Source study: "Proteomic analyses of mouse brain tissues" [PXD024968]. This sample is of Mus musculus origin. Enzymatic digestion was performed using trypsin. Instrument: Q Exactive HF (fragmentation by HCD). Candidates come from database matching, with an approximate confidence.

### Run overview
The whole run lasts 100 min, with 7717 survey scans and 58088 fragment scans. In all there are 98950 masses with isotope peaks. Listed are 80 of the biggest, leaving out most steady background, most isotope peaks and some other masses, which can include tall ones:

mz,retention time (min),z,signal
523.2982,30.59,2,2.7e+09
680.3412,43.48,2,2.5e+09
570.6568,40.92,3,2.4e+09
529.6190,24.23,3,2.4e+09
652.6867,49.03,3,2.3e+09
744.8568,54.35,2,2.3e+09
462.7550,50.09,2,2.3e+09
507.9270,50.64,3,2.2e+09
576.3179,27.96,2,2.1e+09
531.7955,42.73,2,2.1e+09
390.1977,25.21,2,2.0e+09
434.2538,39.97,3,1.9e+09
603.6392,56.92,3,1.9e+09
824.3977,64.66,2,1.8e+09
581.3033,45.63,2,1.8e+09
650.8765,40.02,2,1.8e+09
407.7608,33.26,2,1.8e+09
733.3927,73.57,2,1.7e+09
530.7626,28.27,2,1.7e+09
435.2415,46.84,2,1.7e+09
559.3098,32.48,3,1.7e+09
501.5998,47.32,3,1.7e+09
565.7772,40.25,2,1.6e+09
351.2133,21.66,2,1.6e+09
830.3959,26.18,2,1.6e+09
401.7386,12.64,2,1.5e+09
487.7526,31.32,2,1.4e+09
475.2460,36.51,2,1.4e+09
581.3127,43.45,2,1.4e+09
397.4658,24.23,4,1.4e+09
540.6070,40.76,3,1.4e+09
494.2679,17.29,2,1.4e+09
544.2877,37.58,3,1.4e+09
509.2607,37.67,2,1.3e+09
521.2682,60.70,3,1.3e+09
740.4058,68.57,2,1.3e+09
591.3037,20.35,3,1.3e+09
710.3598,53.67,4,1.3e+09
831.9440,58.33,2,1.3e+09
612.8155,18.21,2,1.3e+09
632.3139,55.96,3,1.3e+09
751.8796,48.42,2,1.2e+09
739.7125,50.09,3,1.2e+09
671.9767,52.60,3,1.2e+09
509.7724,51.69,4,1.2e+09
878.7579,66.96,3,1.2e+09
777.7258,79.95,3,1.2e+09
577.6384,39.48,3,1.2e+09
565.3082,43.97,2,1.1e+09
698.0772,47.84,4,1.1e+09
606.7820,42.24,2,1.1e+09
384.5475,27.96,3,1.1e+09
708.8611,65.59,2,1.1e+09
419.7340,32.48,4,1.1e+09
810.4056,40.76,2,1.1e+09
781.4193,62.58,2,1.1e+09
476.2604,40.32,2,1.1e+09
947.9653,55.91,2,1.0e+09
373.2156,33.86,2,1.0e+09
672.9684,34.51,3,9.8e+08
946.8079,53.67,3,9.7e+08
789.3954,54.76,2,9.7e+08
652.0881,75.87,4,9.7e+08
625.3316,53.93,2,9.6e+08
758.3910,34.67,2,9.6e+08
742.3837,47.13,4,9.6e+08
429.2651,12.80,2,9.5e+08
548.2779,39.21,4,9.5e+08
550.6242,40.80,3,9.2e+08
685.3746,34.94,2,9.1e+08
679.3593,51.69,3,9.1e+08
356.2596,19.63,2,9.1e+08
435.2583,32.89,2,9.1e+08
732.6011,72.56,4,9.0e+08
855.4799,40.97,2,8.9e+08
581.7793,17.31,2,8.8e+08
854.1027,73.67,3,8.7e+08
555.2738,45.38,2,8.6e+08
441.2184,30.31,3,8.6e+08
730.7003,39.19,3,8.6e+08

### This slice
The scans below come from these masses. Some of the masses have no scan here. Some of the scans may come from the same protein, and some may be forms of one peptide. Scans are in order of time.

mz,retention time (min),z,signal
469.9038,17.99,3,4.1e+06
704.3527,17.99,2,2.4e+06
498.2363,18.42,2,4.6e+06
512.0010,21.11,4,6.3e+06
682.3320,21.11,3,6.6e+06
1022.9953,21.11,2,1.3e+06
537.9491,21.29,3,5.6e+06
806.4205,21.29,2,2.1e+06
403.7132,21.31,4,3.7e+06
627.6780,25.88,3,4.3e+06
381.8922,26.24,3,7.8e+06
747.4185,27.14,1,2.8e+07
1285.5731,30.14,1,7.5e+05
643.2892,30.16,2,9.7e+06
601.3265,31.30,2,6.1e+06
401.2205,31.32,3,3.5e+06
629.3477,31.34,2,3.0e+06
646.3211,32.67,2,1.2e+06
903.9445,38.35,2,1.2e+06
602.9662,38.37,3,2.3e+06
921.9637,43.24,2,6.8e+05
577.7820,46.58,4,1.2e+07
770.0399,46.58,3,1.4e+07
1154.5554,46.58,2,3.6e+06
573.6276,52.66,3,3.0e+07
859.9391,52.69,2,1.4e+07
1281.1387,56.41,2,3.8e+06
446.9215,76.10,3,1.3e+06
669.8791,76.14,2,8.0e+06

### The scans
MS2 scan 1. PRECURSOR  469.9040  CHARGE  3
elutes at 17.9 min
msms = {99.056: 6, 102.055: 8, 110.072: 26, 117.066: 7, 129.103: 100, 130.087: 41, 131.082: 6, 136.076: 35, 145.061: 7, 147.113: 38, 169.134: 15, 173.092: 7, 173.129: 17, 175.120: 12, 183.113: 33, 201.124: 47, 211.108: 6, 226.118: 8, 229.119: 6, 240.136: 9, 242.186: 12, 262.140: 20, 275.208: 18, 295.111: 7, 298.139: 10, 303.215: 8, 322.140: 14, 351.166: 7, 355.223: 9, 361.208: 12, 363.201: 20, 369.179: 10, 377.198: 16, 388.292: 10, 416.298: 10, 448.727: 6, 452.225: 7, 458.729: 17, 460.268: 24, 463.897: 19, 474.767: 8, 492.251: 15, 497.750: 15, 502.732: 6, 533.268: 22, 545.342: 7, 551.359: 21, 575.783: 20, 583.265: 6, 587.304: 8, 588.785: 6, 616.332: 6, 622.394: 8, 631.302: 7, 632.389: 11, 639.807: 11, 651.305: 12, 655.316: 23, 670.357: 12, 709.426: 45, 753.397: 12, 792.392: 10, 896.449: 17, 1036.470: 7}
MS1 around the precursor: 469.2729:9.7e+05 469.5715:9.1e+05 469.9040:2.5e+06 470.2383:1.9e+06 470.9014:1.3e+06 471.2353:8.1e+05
Explained peaks: {"y1 +K": 147.11, "y2 +D": 262.14, "y3 +V": 361.21, "y4 +M": 492.25, "y5 +Y": 655.32, "y9^2": 575.78, "b2 +GS": 145.06, "b6": 616.33, "b7 +H": 753.40, "b7^2": 377.20, "b8^2 +Y": 458.73, "b11^2 +MVD": 631.30, "y1-18": 129.10, "y1-17": 130.09, "y8-18^2": 502.73, "b3-18": 240.14, "a2": 117.07, "prec-18^3": 463.90, "immonium E": 102.06, "immonium H": 110.07, "immonium Y": 136.08}
Hits:
1) GSIKETHYMVDK [very strong, 99%]
From: Titin (Ttn, A2ASS6)

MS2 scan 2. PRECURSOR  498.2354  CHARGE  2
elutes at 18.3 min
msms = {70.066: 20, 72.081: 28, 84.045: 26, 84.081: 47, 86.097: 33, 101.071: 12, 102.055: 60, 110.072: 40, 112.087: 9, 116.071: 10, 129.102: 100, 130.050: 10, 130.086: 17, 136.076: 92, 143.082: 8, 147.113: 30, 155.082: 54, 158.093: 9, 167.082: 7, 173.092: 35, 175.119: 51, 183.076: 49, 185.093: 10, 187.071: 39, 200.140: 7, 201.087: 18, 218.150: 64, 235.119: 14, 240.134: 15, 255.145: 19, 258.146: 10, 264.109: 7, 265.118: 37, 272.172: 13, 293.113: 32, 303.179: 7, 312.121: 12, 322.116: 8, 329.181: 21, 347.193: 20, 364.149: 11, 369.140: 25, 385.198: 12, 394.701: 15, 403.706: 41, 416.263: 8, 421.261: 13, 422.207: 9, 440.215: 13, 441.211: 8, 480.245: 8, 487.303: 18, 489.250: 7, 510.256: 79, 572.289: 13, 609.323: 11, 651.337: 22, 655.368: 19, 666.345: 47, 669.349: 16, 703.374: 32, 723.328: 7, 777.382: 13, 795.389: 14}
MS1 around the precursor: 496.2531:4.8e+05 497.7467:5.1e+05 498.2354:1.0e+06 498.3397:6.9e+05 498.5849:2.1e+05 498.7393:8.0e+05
Explained peaks: {"y1 +K": 147.11, "y2 +A": 218.15, "y3 +E": 347.19, "y4 +Y": 510.26, "y5 +V": 609.32, "y6 +G": 666.35, "y7 +E": 795.39, "b2 +EA": 201.09, "y1-18": 129.10, "y1-17": 130.09, "y2-18": 200.14, "y3-18": 329.18, "y7-18": 777.38, "b2-18": 183.08, "b3-18": 312.12, "b4-18": 369.14, "a1": 102.06, "a2": 173.09, "EG internal": 187.07, "YE-28 internal": 265.12, "YE internal": 293.11, "YEA internal": 364.15, "immonium V": 72.08, "immonium E-18": 84.05, "immonium K-17": 84.08, "immonium Y": 136.08}
Hits:
1) EAEGVYEAK [very strong, 99%]
From: Titin (Ttn, A2ASS6)

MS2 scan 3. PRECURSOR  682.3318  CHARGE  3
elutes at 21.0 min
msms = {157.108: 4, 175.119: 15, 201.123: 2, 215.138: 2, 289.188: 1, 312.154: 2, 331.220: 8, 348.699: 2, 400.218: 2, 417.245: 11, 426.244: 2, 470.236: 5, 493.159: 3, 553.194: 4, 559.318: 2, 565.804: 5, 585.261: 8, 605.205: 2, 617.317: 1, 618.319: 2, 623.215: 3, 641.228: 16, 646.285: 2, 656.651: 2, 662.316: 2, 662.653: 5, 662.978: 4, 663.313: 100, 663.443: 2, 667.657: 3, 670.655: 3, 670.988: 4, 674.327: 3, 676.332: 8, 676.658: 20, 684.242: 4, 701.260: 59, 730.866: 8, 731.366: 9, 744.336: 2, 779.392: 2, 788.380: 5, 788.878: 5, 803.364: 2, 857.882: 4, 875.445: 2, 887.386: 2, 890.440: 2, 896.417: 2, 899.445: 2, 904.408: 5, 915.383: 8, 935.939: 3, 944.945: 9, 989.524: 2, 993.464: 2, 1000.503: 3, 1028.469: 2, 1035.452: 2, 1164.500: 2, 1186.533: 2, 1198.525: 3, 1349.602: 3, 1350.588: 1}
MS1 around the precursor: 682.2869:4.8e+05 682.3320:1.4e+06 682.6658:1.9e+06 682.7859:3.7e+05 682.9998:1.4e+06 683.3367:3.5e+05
Explained peaks: {"y1 +R": 175.12, "y2 +R": 331.22, "y5^2 +HVE": 348.70, "y9^2": 565.80, "y13^2": 730.87, "y14^2 +D": 788.38, "y16^2 +TD": 896.42, "y17^2 +P": 944.95, "b4": 470.24, "b5 +D": 585.26, "b9": 915.38, "b10 +I": 1028.47, "b12 +TG": 1186.53, "b13 +Y": 1349.60, "b16^2 +HVE": 857.88, "b17^2 +R": 935.94, "y1-18": 157.11, "y7-17": 899.45, "y8-17": 1000.50, "a9": 887.39, "prec-18^3": 676.33, "prec-17^3": 676.66, "y13^2 M+1": 731.37, "y14^2 M+1": 788.88}
Hits:
1) RPTDDGGSEITGYHVERR [very strong, 99%]
From: Titin (Ttn, A2ASS6)
Probably mixed in: LSEMTEQDQQR [z=2] - b2 201.12, y5 674.33, y6 803.36, y7 904.41, y8 1035.45, y9 1164.50

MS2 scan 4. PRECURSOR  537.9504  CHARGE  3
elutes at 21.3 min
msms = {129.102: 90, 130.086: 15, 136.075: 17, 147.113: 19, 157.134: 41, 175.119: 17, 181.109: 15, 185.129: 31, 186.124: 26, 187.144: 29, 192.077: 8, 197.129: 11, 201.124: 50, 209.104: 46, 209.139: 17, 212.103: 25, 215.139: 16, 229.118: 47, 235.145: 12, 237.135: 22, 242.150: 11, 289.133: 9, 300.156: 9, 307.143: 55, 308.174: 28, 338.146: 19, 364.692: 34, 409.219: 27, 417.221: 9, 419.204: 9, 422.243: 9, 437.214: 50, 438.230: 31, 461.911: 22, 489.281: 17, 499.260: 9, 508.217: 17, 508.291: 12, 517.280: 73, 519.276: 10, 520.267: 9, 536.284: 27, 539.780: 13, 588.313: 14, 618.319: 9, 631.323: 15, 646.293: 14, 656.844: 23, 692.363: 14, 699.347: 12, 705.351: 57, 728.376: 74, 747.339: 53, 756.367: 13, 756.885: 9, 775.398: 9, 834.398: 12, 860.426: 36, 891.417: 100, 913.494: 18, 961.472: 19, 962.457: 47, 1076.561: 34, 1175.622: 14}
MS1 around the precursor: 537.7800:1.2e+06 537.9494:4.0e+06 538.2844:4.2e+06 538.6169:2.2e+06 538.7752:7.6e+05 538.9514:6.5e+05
Explained peaks: {"y1 +K": 147.11, "y2 +C[+57.0215]": 307.14, "y4 +PI": 517.28, "y5 +N": 631.32, "y6 +P": 728.38, "y6^2": 364.69, "y8 +GK": 913.49, "y9 +Y": 1076.56, "y10 +V": 1175.62, "y10^2": 588.31, "y11^2 +H": 656.84, "y11^3": 438.23, "y12^2 +A": 692.36, "y12^3": 461.91, "y13^2 +E": 756.89, "b2 +VE": 229.12, "b3 +A": 300.16, "b4 +H": 437.21, "b5 +V": 536.28, "b6 +Y": 699.35, "b7 +G": 756.37, "y1-18": 129.10, "y1-17": 130.09, "y2-18": 289.13, "b4-18": 419.20, "a2": 201.12, "a4": 409.22, "a5": 508.29, "AHV internal": 308.17, "EAH internal": 338.15, "PNPI internal": 422.24, "immonium Y": 136.08}
Hits:
1) VEAHVYGKPNPIC[+57.0215]K [very strong, 99%]
From: Titin (Ttn, A2ASS6)

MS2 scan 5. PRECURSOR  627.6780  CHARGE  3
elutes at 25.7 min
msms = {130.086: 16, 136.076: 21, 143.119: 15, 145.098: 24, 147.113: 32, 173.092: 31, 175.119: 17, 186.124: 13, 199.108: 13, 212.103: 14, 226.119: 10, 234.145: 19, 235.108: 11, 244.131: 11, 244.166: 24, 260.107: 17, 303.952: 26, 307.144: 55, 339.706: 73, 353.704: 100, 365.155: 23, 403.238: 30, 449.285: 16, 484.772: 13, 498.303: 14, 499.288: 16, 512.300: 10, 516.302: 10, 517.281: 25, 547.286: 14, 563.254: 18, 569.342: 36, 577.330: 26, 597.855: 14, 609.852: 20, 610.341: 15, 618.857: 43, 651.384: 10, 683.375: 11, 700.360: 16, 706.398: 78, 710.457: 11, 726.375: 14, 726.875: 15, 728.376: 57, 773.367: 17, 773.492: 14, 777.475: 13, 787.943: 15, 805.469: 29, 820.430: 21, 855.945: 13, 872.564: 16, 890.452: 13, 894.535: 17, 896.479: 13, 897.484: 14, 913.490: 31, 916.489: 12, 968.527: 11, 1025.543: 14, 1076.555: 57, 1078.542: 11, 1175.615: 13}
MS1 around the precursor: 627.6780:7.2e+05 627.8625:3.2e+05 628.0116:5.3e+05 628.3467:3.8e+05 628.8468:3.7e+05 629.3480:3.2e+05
Compared with scan 4, the neutral mass is about 269.18 Da heavier. The peaks in common include that scan's y1, y2, y4, y6, y8, y9 and y10. Moved by the same mass: that scan's b2 to 498.30 (b4 here), b3 to 569.34 (b5 here), b4 to 706.40 (b6 here), b5 to 805.47 (b7 here), b6 to 968.53 (b8 here).
Explained peaks: {"y1 +K": 147.11, "y2 +C[+57.0215]": 307.14, "y4 +PI": 517.28, "y6 +PN": 728.38, "y8 +GK": 913.49, "y9 +Y": 1076.56, "y10 +V": 1175.62, "b4": 498.30, "b5 +A": 569.34, "b6 +H": 706.40, "b6^2": 353.70, "b7 +V": 805.47, "b7^2": 403.24, "b8 +Y": 968.53, "b8^2": 484.77, "b9 +G": 1025.54, "b10^2 +K": 577.33, "b14^2": 787.94, "y1-17": 130.09, "a7": 777.48, "GK internal": 186.12, "PN internal": 212.10, "immonium Y": 136.08}
Hits:
1) LRVEAHVYGKPNPIC[+57.0215]K [very strong, 99%]
From: Titin (Ttn, A2ASS6)

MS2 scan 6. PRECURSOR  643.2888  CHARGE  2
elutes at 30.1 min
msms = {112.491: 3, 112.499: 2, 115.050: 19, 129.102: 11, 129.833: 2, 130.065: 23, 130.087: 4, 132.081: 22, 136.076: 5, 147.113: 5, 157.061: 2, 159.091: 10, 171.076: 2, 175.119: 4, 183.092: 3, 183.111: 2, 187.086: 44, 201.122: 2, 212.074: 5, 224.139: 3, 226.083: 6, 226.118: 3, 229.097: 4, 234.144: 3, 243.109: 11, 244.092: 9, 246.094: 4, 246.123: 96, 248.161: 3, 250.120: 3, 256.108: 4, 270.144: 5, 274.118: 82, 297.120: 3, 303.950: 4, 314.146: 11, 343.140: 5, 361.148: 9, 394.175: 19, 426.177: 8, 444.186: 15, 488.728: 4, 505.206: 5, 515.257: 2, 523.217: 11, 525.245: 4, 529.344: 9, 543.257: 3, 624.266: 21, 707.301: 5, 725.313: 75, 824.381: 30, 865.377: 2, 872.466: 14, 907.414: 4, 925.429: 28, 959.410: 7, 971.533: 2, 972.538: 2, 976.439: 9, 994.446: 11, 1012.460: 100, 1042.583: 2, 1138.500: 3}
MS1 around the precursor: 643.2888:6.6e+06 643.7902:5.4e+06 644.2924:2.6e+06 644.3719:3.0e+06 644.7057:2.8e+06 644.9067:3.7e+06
Explained peaks: {"y1 +K": 147.11, "y2 +S": 234.14, "y3 +C[+57.0215]": 394.18, "y4 +E": 523.22, "y5 +T": 624.27, "y6 +T": 725.31, "y7 +V": 824.38, "y8 +T": 925.43, "y9 +S": 1012.46, "b2 +SW": 274.12, "b3 +S": 361.15, "y1-18": 129.10, "y1-17": 130.09, "y4-18": 505.21, "y6-18": 707.30, "y8-18": 907.41, "y9-18": 994.45, "b2-18": 256.11, "b3-18": 343.14, "b4-18": 444.19, "b5-18": 543.26, "a2": 246.12, "TV-18 internal": 183.11, "TV internal": 201.12, "immonium W": 159.09}
Hits:
1) SWSTVTTEC[+57.0215]SK [very strong, 99%]
From: Titin (Ttn, A2ASS6)

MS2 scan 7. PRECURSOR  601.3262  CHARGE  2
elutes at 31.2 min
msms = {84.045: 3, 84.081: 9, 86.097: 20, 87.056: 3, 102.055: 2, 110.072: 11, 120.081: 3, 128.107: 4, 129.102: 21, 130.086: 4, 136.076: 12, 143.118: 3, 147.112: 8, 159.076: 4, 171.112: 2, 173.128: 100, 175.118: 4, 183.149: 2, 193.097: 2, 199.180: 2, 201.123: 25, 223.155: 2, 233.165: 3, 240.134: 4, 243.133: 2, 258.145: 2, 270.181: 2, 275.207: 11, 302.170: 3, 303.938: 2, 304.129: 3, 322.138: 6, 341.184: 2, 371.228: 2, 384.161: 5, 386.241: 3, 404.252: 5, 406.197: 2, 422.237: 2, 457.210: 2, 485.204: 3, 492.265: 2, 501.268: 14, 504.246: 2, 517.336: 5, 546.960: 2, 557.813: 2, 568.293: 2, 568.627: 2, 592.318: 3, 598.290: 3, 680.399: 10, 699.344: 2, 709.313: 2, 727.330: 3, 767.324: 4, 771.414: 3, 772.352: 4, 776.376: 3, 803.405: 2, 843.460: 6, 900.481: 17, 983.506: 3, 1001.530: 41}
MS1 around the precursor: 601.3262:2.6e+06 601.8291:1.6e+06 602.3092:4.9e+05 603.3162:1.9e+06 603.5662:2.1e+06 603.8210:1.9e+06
Explained peaks: {"y1 +K": 147.11, "y2 +K": 275.21, "y3 +E": 404.25, "y4 +L": 517.34, "y5 +Y": 680.40, "y6 +Y": 843.46, "y6^2": 422.24, "y7 +G": 900.48, "y8 +T": 1001.53, "y8^2": 501.27, "y9^2 +I": 557.81, "b2 +SI": 201.12, "b3 +T": 302.17, "y1-18": 129.10, "y1-17": 130.09, "y3-18": 386.24, "y8-18^2": 492.27, "b4-18": 341.18, "b5-18": 504.25, "a2": 173.13, "prec-18^2": 592.32, "TG internal": 159.08, "EK-18 internal": 240.13, "LE internal": 243.13, "EK internal": 258.15, "TGY-18 internal": 304.13, "TGY internal": 322.14, "LEK internal": 371.23, "YLE internal": 406.20, "TGYY internal": 485.20, "immonium E-18": 84.05, "immonium K-17": 84.08, "immonium L/I": 86.10, "immonium E": 102.06, "immonium Y": 136.08}
Hits:
1) SITGYYLEKK [very strong, 99%]
From: Titin (Ttn, A2ASS6)

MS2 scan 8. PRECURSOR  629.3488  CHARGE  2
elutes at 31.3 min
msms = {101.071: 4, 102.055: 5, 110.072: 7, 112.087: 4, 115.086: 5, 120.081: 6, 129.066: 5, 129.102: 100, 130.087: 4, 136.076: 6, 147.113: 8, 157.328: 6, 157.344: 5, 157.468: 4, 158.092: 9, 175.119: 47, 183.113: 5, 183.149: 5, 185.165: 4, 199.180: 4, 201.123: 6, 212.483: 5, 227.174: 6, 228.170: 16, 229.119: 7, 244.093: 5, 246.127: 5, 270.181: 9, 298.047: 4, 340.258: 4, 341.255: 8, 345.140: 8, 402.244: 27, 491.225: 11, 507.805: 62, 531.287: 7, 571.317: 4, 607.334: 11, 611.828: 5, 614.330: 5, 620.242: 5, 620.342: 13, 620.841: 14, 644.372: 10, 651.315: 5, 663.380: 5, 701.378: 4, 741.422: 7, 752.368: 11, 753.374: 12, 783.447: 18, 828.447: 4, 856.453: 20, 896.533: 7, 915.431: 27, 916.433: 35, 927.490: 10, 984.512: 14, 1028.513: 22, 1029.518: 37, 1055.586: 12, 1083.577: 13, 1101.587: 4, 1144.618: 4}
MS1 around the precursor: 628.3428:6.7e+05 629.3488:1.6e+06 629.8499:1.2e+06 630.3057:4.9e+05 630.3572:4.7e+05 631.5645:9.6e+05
Explained peaks: {"y1 +R": 175.12, "y4 +AGV": 402.24, "y5 +E": 531.29, "y6 +L": 644.37, "y9^2 +TIR": 507.81, "b2 +AG": 129.07, "b3 +D": 244.09, "b4 +T": 345.14, "b6 +IR": 614.33, "b8 +LE": 856.45, "b9 +A": 927.49, "b10 +G": 984.51, "b11 +V": 1083.58, "y1-17": 158.09, "y7-17": 783.45, "y8-17": 896.53, "a2": 101.07, "a11": 1055.59, "prec-18^2": 620.34, "prec-17^2": 620.84, "immonium E": 102.06, "immonium R-17": 112.09}
Hits:
1) AGDTIRLEAGVR [very strong, 99%]
From: Titin (Ttn, A2ASS6)
Probably mixed in: VKIYTFNQSR [z=2] - b2 228.17, b3 341.26, y6 752.37, y7 915.43, y8 1028.51

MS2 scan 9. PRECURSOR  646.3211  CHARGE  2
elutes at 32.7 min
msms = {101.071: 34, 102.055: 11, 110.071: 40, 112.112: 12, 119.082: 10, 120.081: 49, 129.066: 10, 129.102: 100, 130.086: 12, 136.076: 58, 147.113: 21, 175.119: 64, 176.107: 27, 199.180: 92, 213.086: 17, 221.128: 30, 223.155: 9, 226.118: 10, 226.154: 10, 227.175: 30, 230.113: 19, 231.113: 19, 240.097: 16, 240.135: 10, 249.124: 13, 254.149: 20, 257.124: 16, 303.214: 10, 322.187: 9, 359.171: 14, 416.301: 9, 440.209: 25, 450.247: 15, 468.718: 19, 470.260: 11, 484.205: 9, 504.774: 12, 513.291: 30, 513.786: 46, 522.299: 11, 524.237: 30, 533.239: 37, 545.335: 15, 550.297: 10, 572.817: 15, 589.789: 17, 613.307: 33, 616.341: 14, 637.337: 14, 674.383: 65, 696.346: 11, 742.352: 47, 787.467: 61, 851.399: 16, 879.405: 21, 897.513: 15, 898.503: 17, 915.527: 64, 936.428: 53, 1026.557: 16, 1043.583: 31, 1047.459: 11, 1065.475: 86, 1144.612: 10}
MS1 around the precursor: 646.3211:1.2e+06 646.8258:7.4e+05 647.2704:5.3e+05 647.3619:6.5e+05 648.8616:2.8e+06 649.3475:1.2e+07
Explained peaks: {"y1 +R": 175.12, "y2 +F": 322.19, "y3 +Q": 450.25, "y4 +Y": 613.31, "y5 +E": 742.35, "y6 +H": 879.41, "y6^2": 440.21, "y7 +G": 936.43, "y7^2": 468.72, "y8 +E": 1065.48, "y8^2": 533.24, "y9^2 +I": 589.79, "b2 +LI": 227.18, "b5 +EGH": 550.30, "y8-18": 1047.46, "y8-18^2": 524.24, "a2": 199.18, "immonium Q": 101.07, "immonium E": 102.06, "immonium H": 110.07, "immonium F": 120.08, "immonium Y": 136.08}
Hits:
1) LIEGHEYQFR [strong, 90%]
From: Titin (Ttn, A2ASS6)

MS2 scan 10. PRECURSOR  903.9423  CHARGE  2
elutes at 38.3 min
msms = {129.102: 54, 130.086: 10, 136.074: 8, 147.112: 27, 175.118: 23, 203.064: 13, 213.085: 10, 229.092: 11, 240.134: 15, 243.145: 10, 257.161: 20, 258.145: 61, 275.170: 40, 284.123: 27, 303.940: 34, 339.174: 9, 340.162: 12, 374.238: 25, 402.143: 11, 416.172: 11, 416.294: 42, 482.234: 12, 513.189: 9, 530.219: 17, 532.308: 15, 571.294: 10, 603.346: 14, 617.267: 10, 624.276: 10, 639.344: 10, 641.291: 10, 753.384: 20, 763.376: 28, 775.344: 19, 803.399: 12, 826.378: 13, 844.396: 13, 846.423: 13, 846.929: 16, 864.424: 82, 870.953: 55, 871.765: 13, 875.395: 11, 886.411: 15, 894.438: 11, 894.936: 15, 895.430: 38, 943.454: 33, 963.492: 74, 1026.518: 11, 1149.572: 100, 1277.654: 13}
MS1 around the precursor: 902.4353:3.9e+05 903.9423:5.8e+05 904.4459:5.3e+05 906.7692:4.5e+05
Explained peaks: {"y1 +K": 147.11, "y2 +Q": 275.17, "y3 +V": 374.24, "y5 +SA": 532.31, "y6 +A": 603.35, "y7 +C[+57.0215]": 763.38, "y8 +T": 864.42, "y9 +V": 963.49, "y10 +W": 1149.57, "y11 +K": 1277.65, "y11^2": 639.34, "y13^2 +NN": 753.38, "y15^2 +SV": 846.42, "b2 +DS": 203.06, "b4 +VN": 416.17, "b5 +N": 530.22, "b7 +KW": 844.40, "b8 +V": 943.45, "y1-18": 129.10, "y1-17": 130.09, "y2-18": 257.16, "y2-17": 258.15, "b3-18": 284.12, "b5-17": 513.19, "b6-17": 641.29, "b7-18": 826.38, "prec-18^2": 894.94, "prec-17^2": 895.43, "NN internal": 229.09, "NK internal": 243.15, "y15^2 M+1": 846.93}
Hits:
1) DSVNNKWVTC[+57.0215]ASAVQK [very strong, 99%]
From: Titin (Ttn, A2ASS6)

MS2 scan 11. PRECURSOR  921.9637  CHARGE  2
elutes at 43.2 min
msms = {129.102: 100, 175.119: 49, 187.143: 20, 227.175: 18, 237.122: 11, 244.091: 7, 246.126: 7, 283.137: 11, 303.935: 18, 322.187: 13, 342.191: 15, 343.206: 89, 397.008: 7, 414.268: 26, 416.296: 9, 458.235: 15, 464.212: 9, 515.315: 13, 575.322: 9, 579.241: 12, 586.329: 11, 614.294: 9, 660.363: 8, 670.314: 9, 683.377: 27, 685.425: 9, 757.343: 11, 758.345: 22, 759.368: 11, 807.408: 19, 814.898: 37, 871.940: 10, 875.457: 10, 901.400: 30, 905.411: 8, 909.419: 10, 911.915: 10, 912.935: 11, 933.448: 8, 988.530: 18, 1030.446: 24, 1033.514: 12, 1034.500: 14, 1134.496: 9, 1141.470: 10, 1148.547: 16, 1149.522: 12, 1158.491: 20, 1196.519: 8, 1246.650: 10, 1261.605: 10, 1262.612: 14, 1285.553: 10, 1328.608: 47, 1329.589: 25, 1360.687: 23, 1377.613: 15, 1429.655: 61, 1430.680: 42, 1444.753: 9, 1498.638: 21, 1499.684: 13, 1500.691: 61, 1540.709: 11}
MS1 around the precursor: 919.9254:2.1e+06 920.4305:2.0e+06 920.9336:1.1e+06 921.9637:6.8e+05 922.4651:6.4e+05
Explained peaks: {"y1 +R": 175.12, "y2 +F": 322.19, "y4 +YE": 614.29, "y7 +GTE": 901.40, "y8 +E": 1030.45, "y9 +Q": 1158.49, "y11 +GL": 1328.61, "y12 +T": 1429.66, "y13 +A": 1500.69, "y14^2 +K": 814.90, "b4": 414.27, "b5 +T": 515.32, "b7 +GL": 685.43, "y9-17": 1141.47, "a2": 187.14}
Hits:
1) TLKATGLQEGTEYEFR [very strong, 99%]
From: Titin (Ttn, A2ASS6)

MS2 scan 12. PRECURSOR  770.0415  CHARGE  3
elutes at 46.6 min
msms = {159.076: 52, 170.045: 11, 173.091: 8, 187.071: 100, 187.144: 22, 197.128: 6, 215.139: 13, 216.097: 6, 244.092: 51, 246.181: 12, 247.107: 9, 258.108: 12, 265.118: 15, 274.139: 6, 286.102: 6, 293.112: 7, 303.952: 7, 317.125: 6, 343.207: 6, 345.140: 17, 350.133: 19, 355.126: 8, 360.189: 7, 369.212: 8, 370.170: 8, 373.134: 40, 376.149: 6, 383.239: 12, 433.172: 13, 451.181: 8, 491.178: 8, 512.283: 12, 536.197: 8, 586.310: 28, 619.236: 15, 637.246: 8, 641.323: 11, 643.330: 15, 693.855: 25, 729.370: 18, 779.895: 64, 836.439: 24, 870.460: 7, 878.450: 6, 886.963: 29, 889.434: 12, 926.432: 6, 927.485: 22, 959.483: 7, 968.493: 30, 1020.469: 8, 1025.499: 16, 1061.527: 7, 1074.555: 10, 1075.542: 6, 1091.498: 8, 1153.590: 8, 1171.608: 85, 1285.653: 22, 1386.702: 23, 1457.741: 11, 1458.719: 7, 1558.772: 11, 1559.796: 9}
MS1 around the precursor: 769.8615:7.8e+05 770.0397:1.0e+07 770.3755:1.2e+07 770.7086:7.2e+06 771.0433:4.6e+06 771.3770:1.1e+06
Explained peaks: {"y2 +VK": 246.18, "y3 +H": 383.24, "y4 +E": 512.28, "y5 +E": 641.32, "y7 +TK": 870.46, "y8 +G": 927.49, "y9 +F": 1074.56, "y10 +P": 1171.61, "y10^2": 586.31, "y11 +N": 1285.65, "y11^2": 643.33, "y12 +T": 1386.70, "y12^2": 693.86, "y13 +A": 1457.74, "y13^2": 729.37, "y14 +T": 1558.77, "y14^2": 779.90, "y15^2 +I": 836.44, "y16^2 +T": 886.96, "y17^2 +Y": 968.49, "y19^2 +GE": 1061.53, "b2 +DA": 187.07, "b3 +G": 244.09, "b4 +E": 373.13, "b5 +Y": 536.20, "b6 +T": 637.25, "y10-18": 1153.59, "y16-17^2": 878.45, "y17-18^2": 959.48, "b4-18": 355.13, "b6-18": 619.24, "a2": 159.08, "a3": 216.10, "a4": 345.14, "TA internal": 173.09, "TI-28 internal": 187.14, "TI-18 internal": 197.13, "TI internal": 215.14, "YT-18 internal": 247.11, "AGE internal": 258.11, "YT internal": 265.12, "TAT internal": 274.14, "EY internal": 293.11, "GEY internal": 350.13, "GEYT internal": 451.18}
Hits:
1) DAGEYTITATNPFGTKEEHVK [very strong, 99%]
From: Titin (Ttn, A2ASS6)

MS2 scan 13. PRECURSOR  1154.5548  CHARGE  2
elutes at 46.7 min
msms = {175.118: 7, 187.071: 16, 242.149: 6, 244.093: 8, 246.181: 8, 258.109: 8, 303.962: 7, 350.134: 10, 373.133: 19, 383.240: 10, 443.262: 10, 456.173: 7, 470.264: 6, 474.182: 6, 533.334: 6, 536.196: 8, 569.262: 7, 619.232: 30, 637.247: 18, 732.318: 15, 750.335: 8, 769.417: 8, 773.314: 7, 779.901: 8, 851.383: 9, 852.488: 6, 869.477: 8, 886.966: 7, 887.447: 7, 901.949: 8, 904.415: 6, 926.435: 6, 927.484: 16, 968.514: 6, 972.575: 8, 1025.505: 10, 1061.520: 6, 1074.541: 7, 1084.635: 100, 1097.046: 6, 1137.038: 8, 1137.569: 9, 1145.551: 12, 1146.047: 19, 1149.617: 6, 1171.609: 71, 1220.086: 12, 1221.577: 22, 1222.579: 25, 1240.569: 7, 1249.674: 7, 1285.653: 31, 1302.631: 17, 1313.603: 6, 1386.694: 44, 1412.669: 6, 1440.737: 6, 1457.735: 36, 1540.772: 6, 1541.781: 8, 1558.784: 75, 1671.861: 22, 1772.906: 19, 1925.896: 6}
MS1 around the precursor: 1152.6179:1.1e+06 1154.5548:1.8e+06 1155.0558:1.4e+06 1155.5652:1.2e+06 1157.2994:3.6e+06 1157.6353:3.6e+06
Same neutral mass as scan 12, at another charge and at about the same time. The peaks in common include scan 12's y10, y11, y12, y13, y14, y14^2, y16^2 and y19^2.
Explained peaks: {"y2 +VK": 246.18, "y3 +H": 383.24, "y6 +KEE": 769.42, "y8 +GT": 927.48, "y9 +F": 1074.54, "y10 +P": 1171.61, "y11 +N": 1285.65, "y12 +T": 1386.69, "y13 +A": 1457.74, "y14 +T": 1558.78, "y14^2": 779.90, "y15 +I": 1671.86, "y16 +T": 1772.91, "y16^2": 886.97, "y19^2 +GEY": 1061.52, "y20^2 +A": 1097.05, "b2 +DA": 187.07, "b3 +G": 244.09, "b4 +E": 373.13, "b5 +Y": 536.20, "b6 +T": 637.25, "b7 +I": 750.34, "b8 +T": 851.38, "b18": 1925.90, "y13-17": 1440.74, "y14-18": 1540.77, "y14-17": 1541.78, "b6-18": 619.23, "b7-18": 732.32, "b9-18": 904.42, "prec-18^2": 1145.55, "prec-17^2": 1146.05, "AGE internal": 258.11, "GEY internal": 350.13}
Hits:
1) DAGEYTITATNPFGTKEEHVK [very strong, 99%]
From: Titin (Ttn, A2ASS6)

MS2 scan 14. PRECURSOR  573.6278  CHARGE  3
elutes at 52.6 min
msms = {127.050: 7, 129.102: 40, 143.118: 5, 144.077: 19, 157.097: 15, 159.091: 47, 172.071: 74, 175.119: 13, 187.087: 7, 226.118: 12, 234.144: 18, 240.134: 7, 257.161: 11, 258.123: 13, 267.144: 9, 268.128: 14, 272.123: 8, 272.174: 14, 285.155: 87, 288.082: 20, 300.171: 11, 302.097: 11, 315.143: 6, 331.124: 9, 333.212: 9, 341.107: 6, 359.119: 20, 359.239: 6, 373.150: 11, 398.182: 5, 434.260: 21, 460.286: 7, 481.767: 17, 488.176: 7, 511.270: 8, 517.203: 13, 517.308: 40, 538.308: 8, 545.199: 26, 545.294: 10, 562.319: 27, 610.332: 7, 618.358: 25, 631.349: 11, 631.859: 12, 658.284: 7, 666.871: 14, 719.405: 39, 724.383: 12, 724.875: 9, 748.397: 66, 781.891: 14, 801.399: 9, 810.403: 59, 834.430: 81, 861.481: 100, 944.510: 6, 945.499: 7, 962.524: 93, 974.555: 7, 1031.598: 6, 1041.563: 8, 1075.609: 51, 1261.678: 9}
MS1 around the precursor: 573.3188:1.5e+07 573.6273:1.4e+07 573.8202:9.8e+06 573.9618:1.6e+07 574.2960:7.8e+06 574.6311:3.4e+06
Explained peaks: {"y1 +R": 175.12, "y3 +AL": 359.24, "y4 +T": 460.29, "y5 +G": 517.31, "y6 +T": 618.36, "y7 +T": 719.41, "y8 +D": 834.43, "y9 +K": 962.52, "y9^2": 481.77, "y10 +I": 1075.61, "y10^2": 538.31, "y11 +W": 1261.68, "y11^2": 631.35, "y12^2 +A": 666.87, "y13^2 +D": 724.38, "y14^2 +D": 781.89, "y15^2 +G": 810.40, "b2 +VG": 157.10, "b3 +D": 272.12, "y9-18": 944.51, "y9-17": 945.50, "y15-18^2": 801.40, "a2": 129.10, "AW internal": 258.12, "WI-28 internal": 272.17, "GDD internal": 288.08, "WI internal": 300.17, "DDA internal": 302.10, "GDDA internal": 359.12, "DAW internal": 373.15, "DDAW internal": 488.18, "immonium W": 159.09}
Hits:
1) VGDDAWIKDTTGTALR [very strong, 99%]
From: Titin (Ttn, A2ASS6)
Probably mixed in: NGILWQTVSK [z=2] - b2 172.07, y2 234.14, b3 285.16, y3 333.21, y4 434.26, y5 562.32, y6 748.40, y7 861.48

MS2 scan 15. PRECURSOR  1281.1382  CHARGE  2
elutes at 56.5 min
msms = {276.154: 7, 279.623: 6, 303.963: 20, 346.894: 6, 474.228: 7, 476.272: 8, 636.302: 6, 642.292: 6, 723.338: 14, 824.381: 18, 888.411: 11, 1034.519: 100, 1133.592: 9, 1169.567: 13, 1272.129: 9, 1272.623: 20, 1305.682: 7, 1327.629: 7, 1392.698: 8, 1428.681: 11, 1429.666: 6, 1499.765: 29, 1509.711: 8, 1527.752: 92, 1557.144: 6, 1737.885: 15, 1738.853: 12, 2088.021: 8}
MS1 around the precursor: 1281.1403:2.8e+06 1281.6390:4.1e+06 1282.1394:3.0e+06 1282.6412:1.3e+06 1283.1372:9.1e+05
Explained peaks: {"y2 +EK": 276.15, "y4 +TV": 476.27, "y5 +C[+57.0215]": 636.30, "y6 +S": 723.34, "y7 +T": 824.38, "y9 +PI": 1034.52, "y10 +V": 1133.59, "y12 +AT": 1305.68, "y13 +S": 1392.70, "y19": 2088.02, "b4": 474.23, "b10": 1169.57, "b12 +SA": 1327.63, "b13 +T": 1428.68, "b14 +V": 1527.75, "b16 +PI": 1737.89, "a14": 1499.77, "prec-18^2": 1272.13, "prec-17^2": 1272.62}
Hits:
1) ETSRPNWAQVSATVPITSC[+57.0215]TVEK [very strong, 99%]
From: Titin (Ttn, A2ASS6)

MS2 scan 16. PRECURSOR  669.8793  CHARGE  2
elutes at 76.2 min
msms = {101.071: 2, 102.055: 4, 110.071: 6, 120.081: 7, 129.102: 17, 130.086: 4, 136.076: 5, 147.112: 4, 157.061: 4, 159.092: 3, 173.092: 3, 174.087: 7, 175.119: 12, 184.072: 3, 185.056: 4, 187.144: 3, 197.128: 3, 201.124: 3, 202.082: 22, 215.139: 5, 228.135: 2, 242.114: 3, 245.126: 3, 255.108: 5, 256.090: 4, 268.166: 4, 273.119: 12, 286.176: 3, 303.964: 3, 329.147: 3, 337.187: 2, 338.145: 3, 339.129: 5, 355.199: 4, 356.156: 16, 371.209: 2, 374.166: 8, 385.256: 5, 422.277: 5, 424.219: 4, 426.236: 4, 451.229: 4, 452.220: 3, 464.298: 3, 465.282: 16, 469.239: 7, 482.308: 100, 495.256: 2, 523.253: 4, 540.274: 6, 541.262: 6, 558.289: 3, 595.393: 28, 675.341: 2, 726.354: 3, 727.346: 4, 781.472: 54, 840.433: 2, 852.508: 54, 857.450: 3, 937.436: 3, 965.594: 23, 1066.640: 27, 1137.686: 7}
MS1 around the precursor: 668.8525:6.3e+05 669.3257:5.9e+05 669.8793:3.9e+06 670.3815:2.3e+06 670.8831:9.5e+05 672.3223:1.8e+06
Explained peaks: {"y1 +R": 175.12, "y3 +PL": 385.26, "y4 +P": 482.31, "y5 +L": 595.39, "y6 +W": 781.47, "y7 +A": 852.51, "y8 +L": 965.59, "y9 +T": 1066.64, "y10 +A": 1137.69, "b2 +NS": 202.08, "b3 +A": 273.12, "b4 +T": 374.17, "b6 +LA": 558.29, "b8 +WL": 857.45, "y4-18": 464.30, "y4-17": 465.28, "b2-18": 184.07, "b2-17": 185.06, "b3-18": 255.11, "b3-17": 256.09, "b4-18": 356.16, "b5-18": 469.24, "b6-18": 540.27, "b6-17": 541.26, "b7-18": 726.35, "b7-17": 727.35, "a2": 174.09, "a3": 245.13, "AT internal": 173.09, "TL-28 internal": 187.14, "TL-18 internal": 197.13, "TL internal": 215.14, "ATL-18 internal": 268.17, "ATL internal": 286.18, "LAW internal": 371.21, "immonium W": 159.09}
Hits:
1) NSATLAWLPPLR [very strong, 99%]
From: Titin (Ttn, A2ASS6)

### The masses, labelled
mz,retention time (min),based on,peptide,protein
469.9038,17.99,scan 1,GSIKETHYMVDK,Ttn
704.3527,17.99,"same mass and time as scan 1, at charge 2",GSIKETHYMVDK,Ttn
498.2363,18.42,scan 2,EAEGVYEAK,Ttn
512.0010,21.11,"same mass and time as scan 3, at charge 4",RPTDDGGSEITGYHVERR,Ttn
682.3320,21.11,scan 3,RPTDDGGSEITGYHVERR,Ttn
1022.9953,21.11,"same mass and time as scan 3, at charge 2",RPTDDGGSEITGYHVERR,Ttn
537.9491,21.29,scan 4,VEAHVYGKPNPIC[+57.0215]K,Ttn
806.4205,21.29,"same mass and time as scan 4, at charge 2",VEAHVYGKPNPIC[+57.0215]K,Ttn
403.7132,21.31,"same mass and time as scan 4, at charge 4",VEAHVYGKPNPIC[+57.0215]K,Ttn
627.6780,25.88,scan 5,LRVEAHVYGKPNPIC[+57.0215]K,Ttn
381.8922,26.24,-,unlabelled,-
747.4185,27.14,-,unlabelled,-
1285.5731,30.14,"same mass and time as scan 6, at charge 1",SWSTVTTEC[+57.0215]SK,Ttn
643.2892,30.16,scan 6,SWSTVTTEC[+57.0215]SK,Ttn
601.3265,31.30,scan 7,SITGYYLEKK,Ttn
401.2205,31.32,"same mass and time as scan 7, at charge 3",SITGYYLEKK,Ttn
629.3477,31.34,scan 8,AGDTIRLEAGVR,Ttn
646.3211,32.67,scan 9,LIEGHEYQFR,Ttn
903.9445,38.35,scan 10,DSVNNKWVTC[+57.0215]ASAVQK,Ttn
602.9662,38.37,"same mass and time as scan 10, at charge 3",DSVNNKWVTC[+57.0215]ASAVQK,Ttn
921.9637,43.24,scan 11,TLKATGLQEGTEYEFR,Ttn
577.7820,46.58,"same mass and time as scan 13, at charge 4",DAGEYTITATNPFGTKEEHVK,Ttn
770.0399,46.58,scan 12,DAGEYTITATNPFGTKEEHVK,Ttn
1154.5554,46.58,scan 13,DAGEYTITATNPFGTKEEHVK,Ttn
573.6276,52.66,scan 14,VGDDAWIKDTTGTALR,Ttn
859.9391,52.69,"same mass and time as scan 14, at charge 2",VGDDAWIKDTTGTALR,Ttn
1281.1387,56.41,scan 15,ETSRPNWAQVSATVPITSC[+57.0215]TVEK,Ttn
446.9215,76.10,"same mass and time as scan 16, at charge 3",NSATLAWLPPLR,Ttn
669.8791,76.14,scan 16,NSATLAWLPPLR,Ttn

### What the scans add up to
- Scans 1, 2, 3, 4, 5, 6, 7, 8, 9, 10, 11, 12, 13, 14, 15 and 16: 15 peptides of Titin (Ttn, A2ASS6). These scans cover residues 19942-19953, 20004-20015, 20215-20224, 20602-20613, 20675-20683, 20705-20720, 21218-21250, 21335-21350, 21621-21631, 21906-21921, 22235-22255, 22383-22400 and 22503-22518 of its 35213 residues.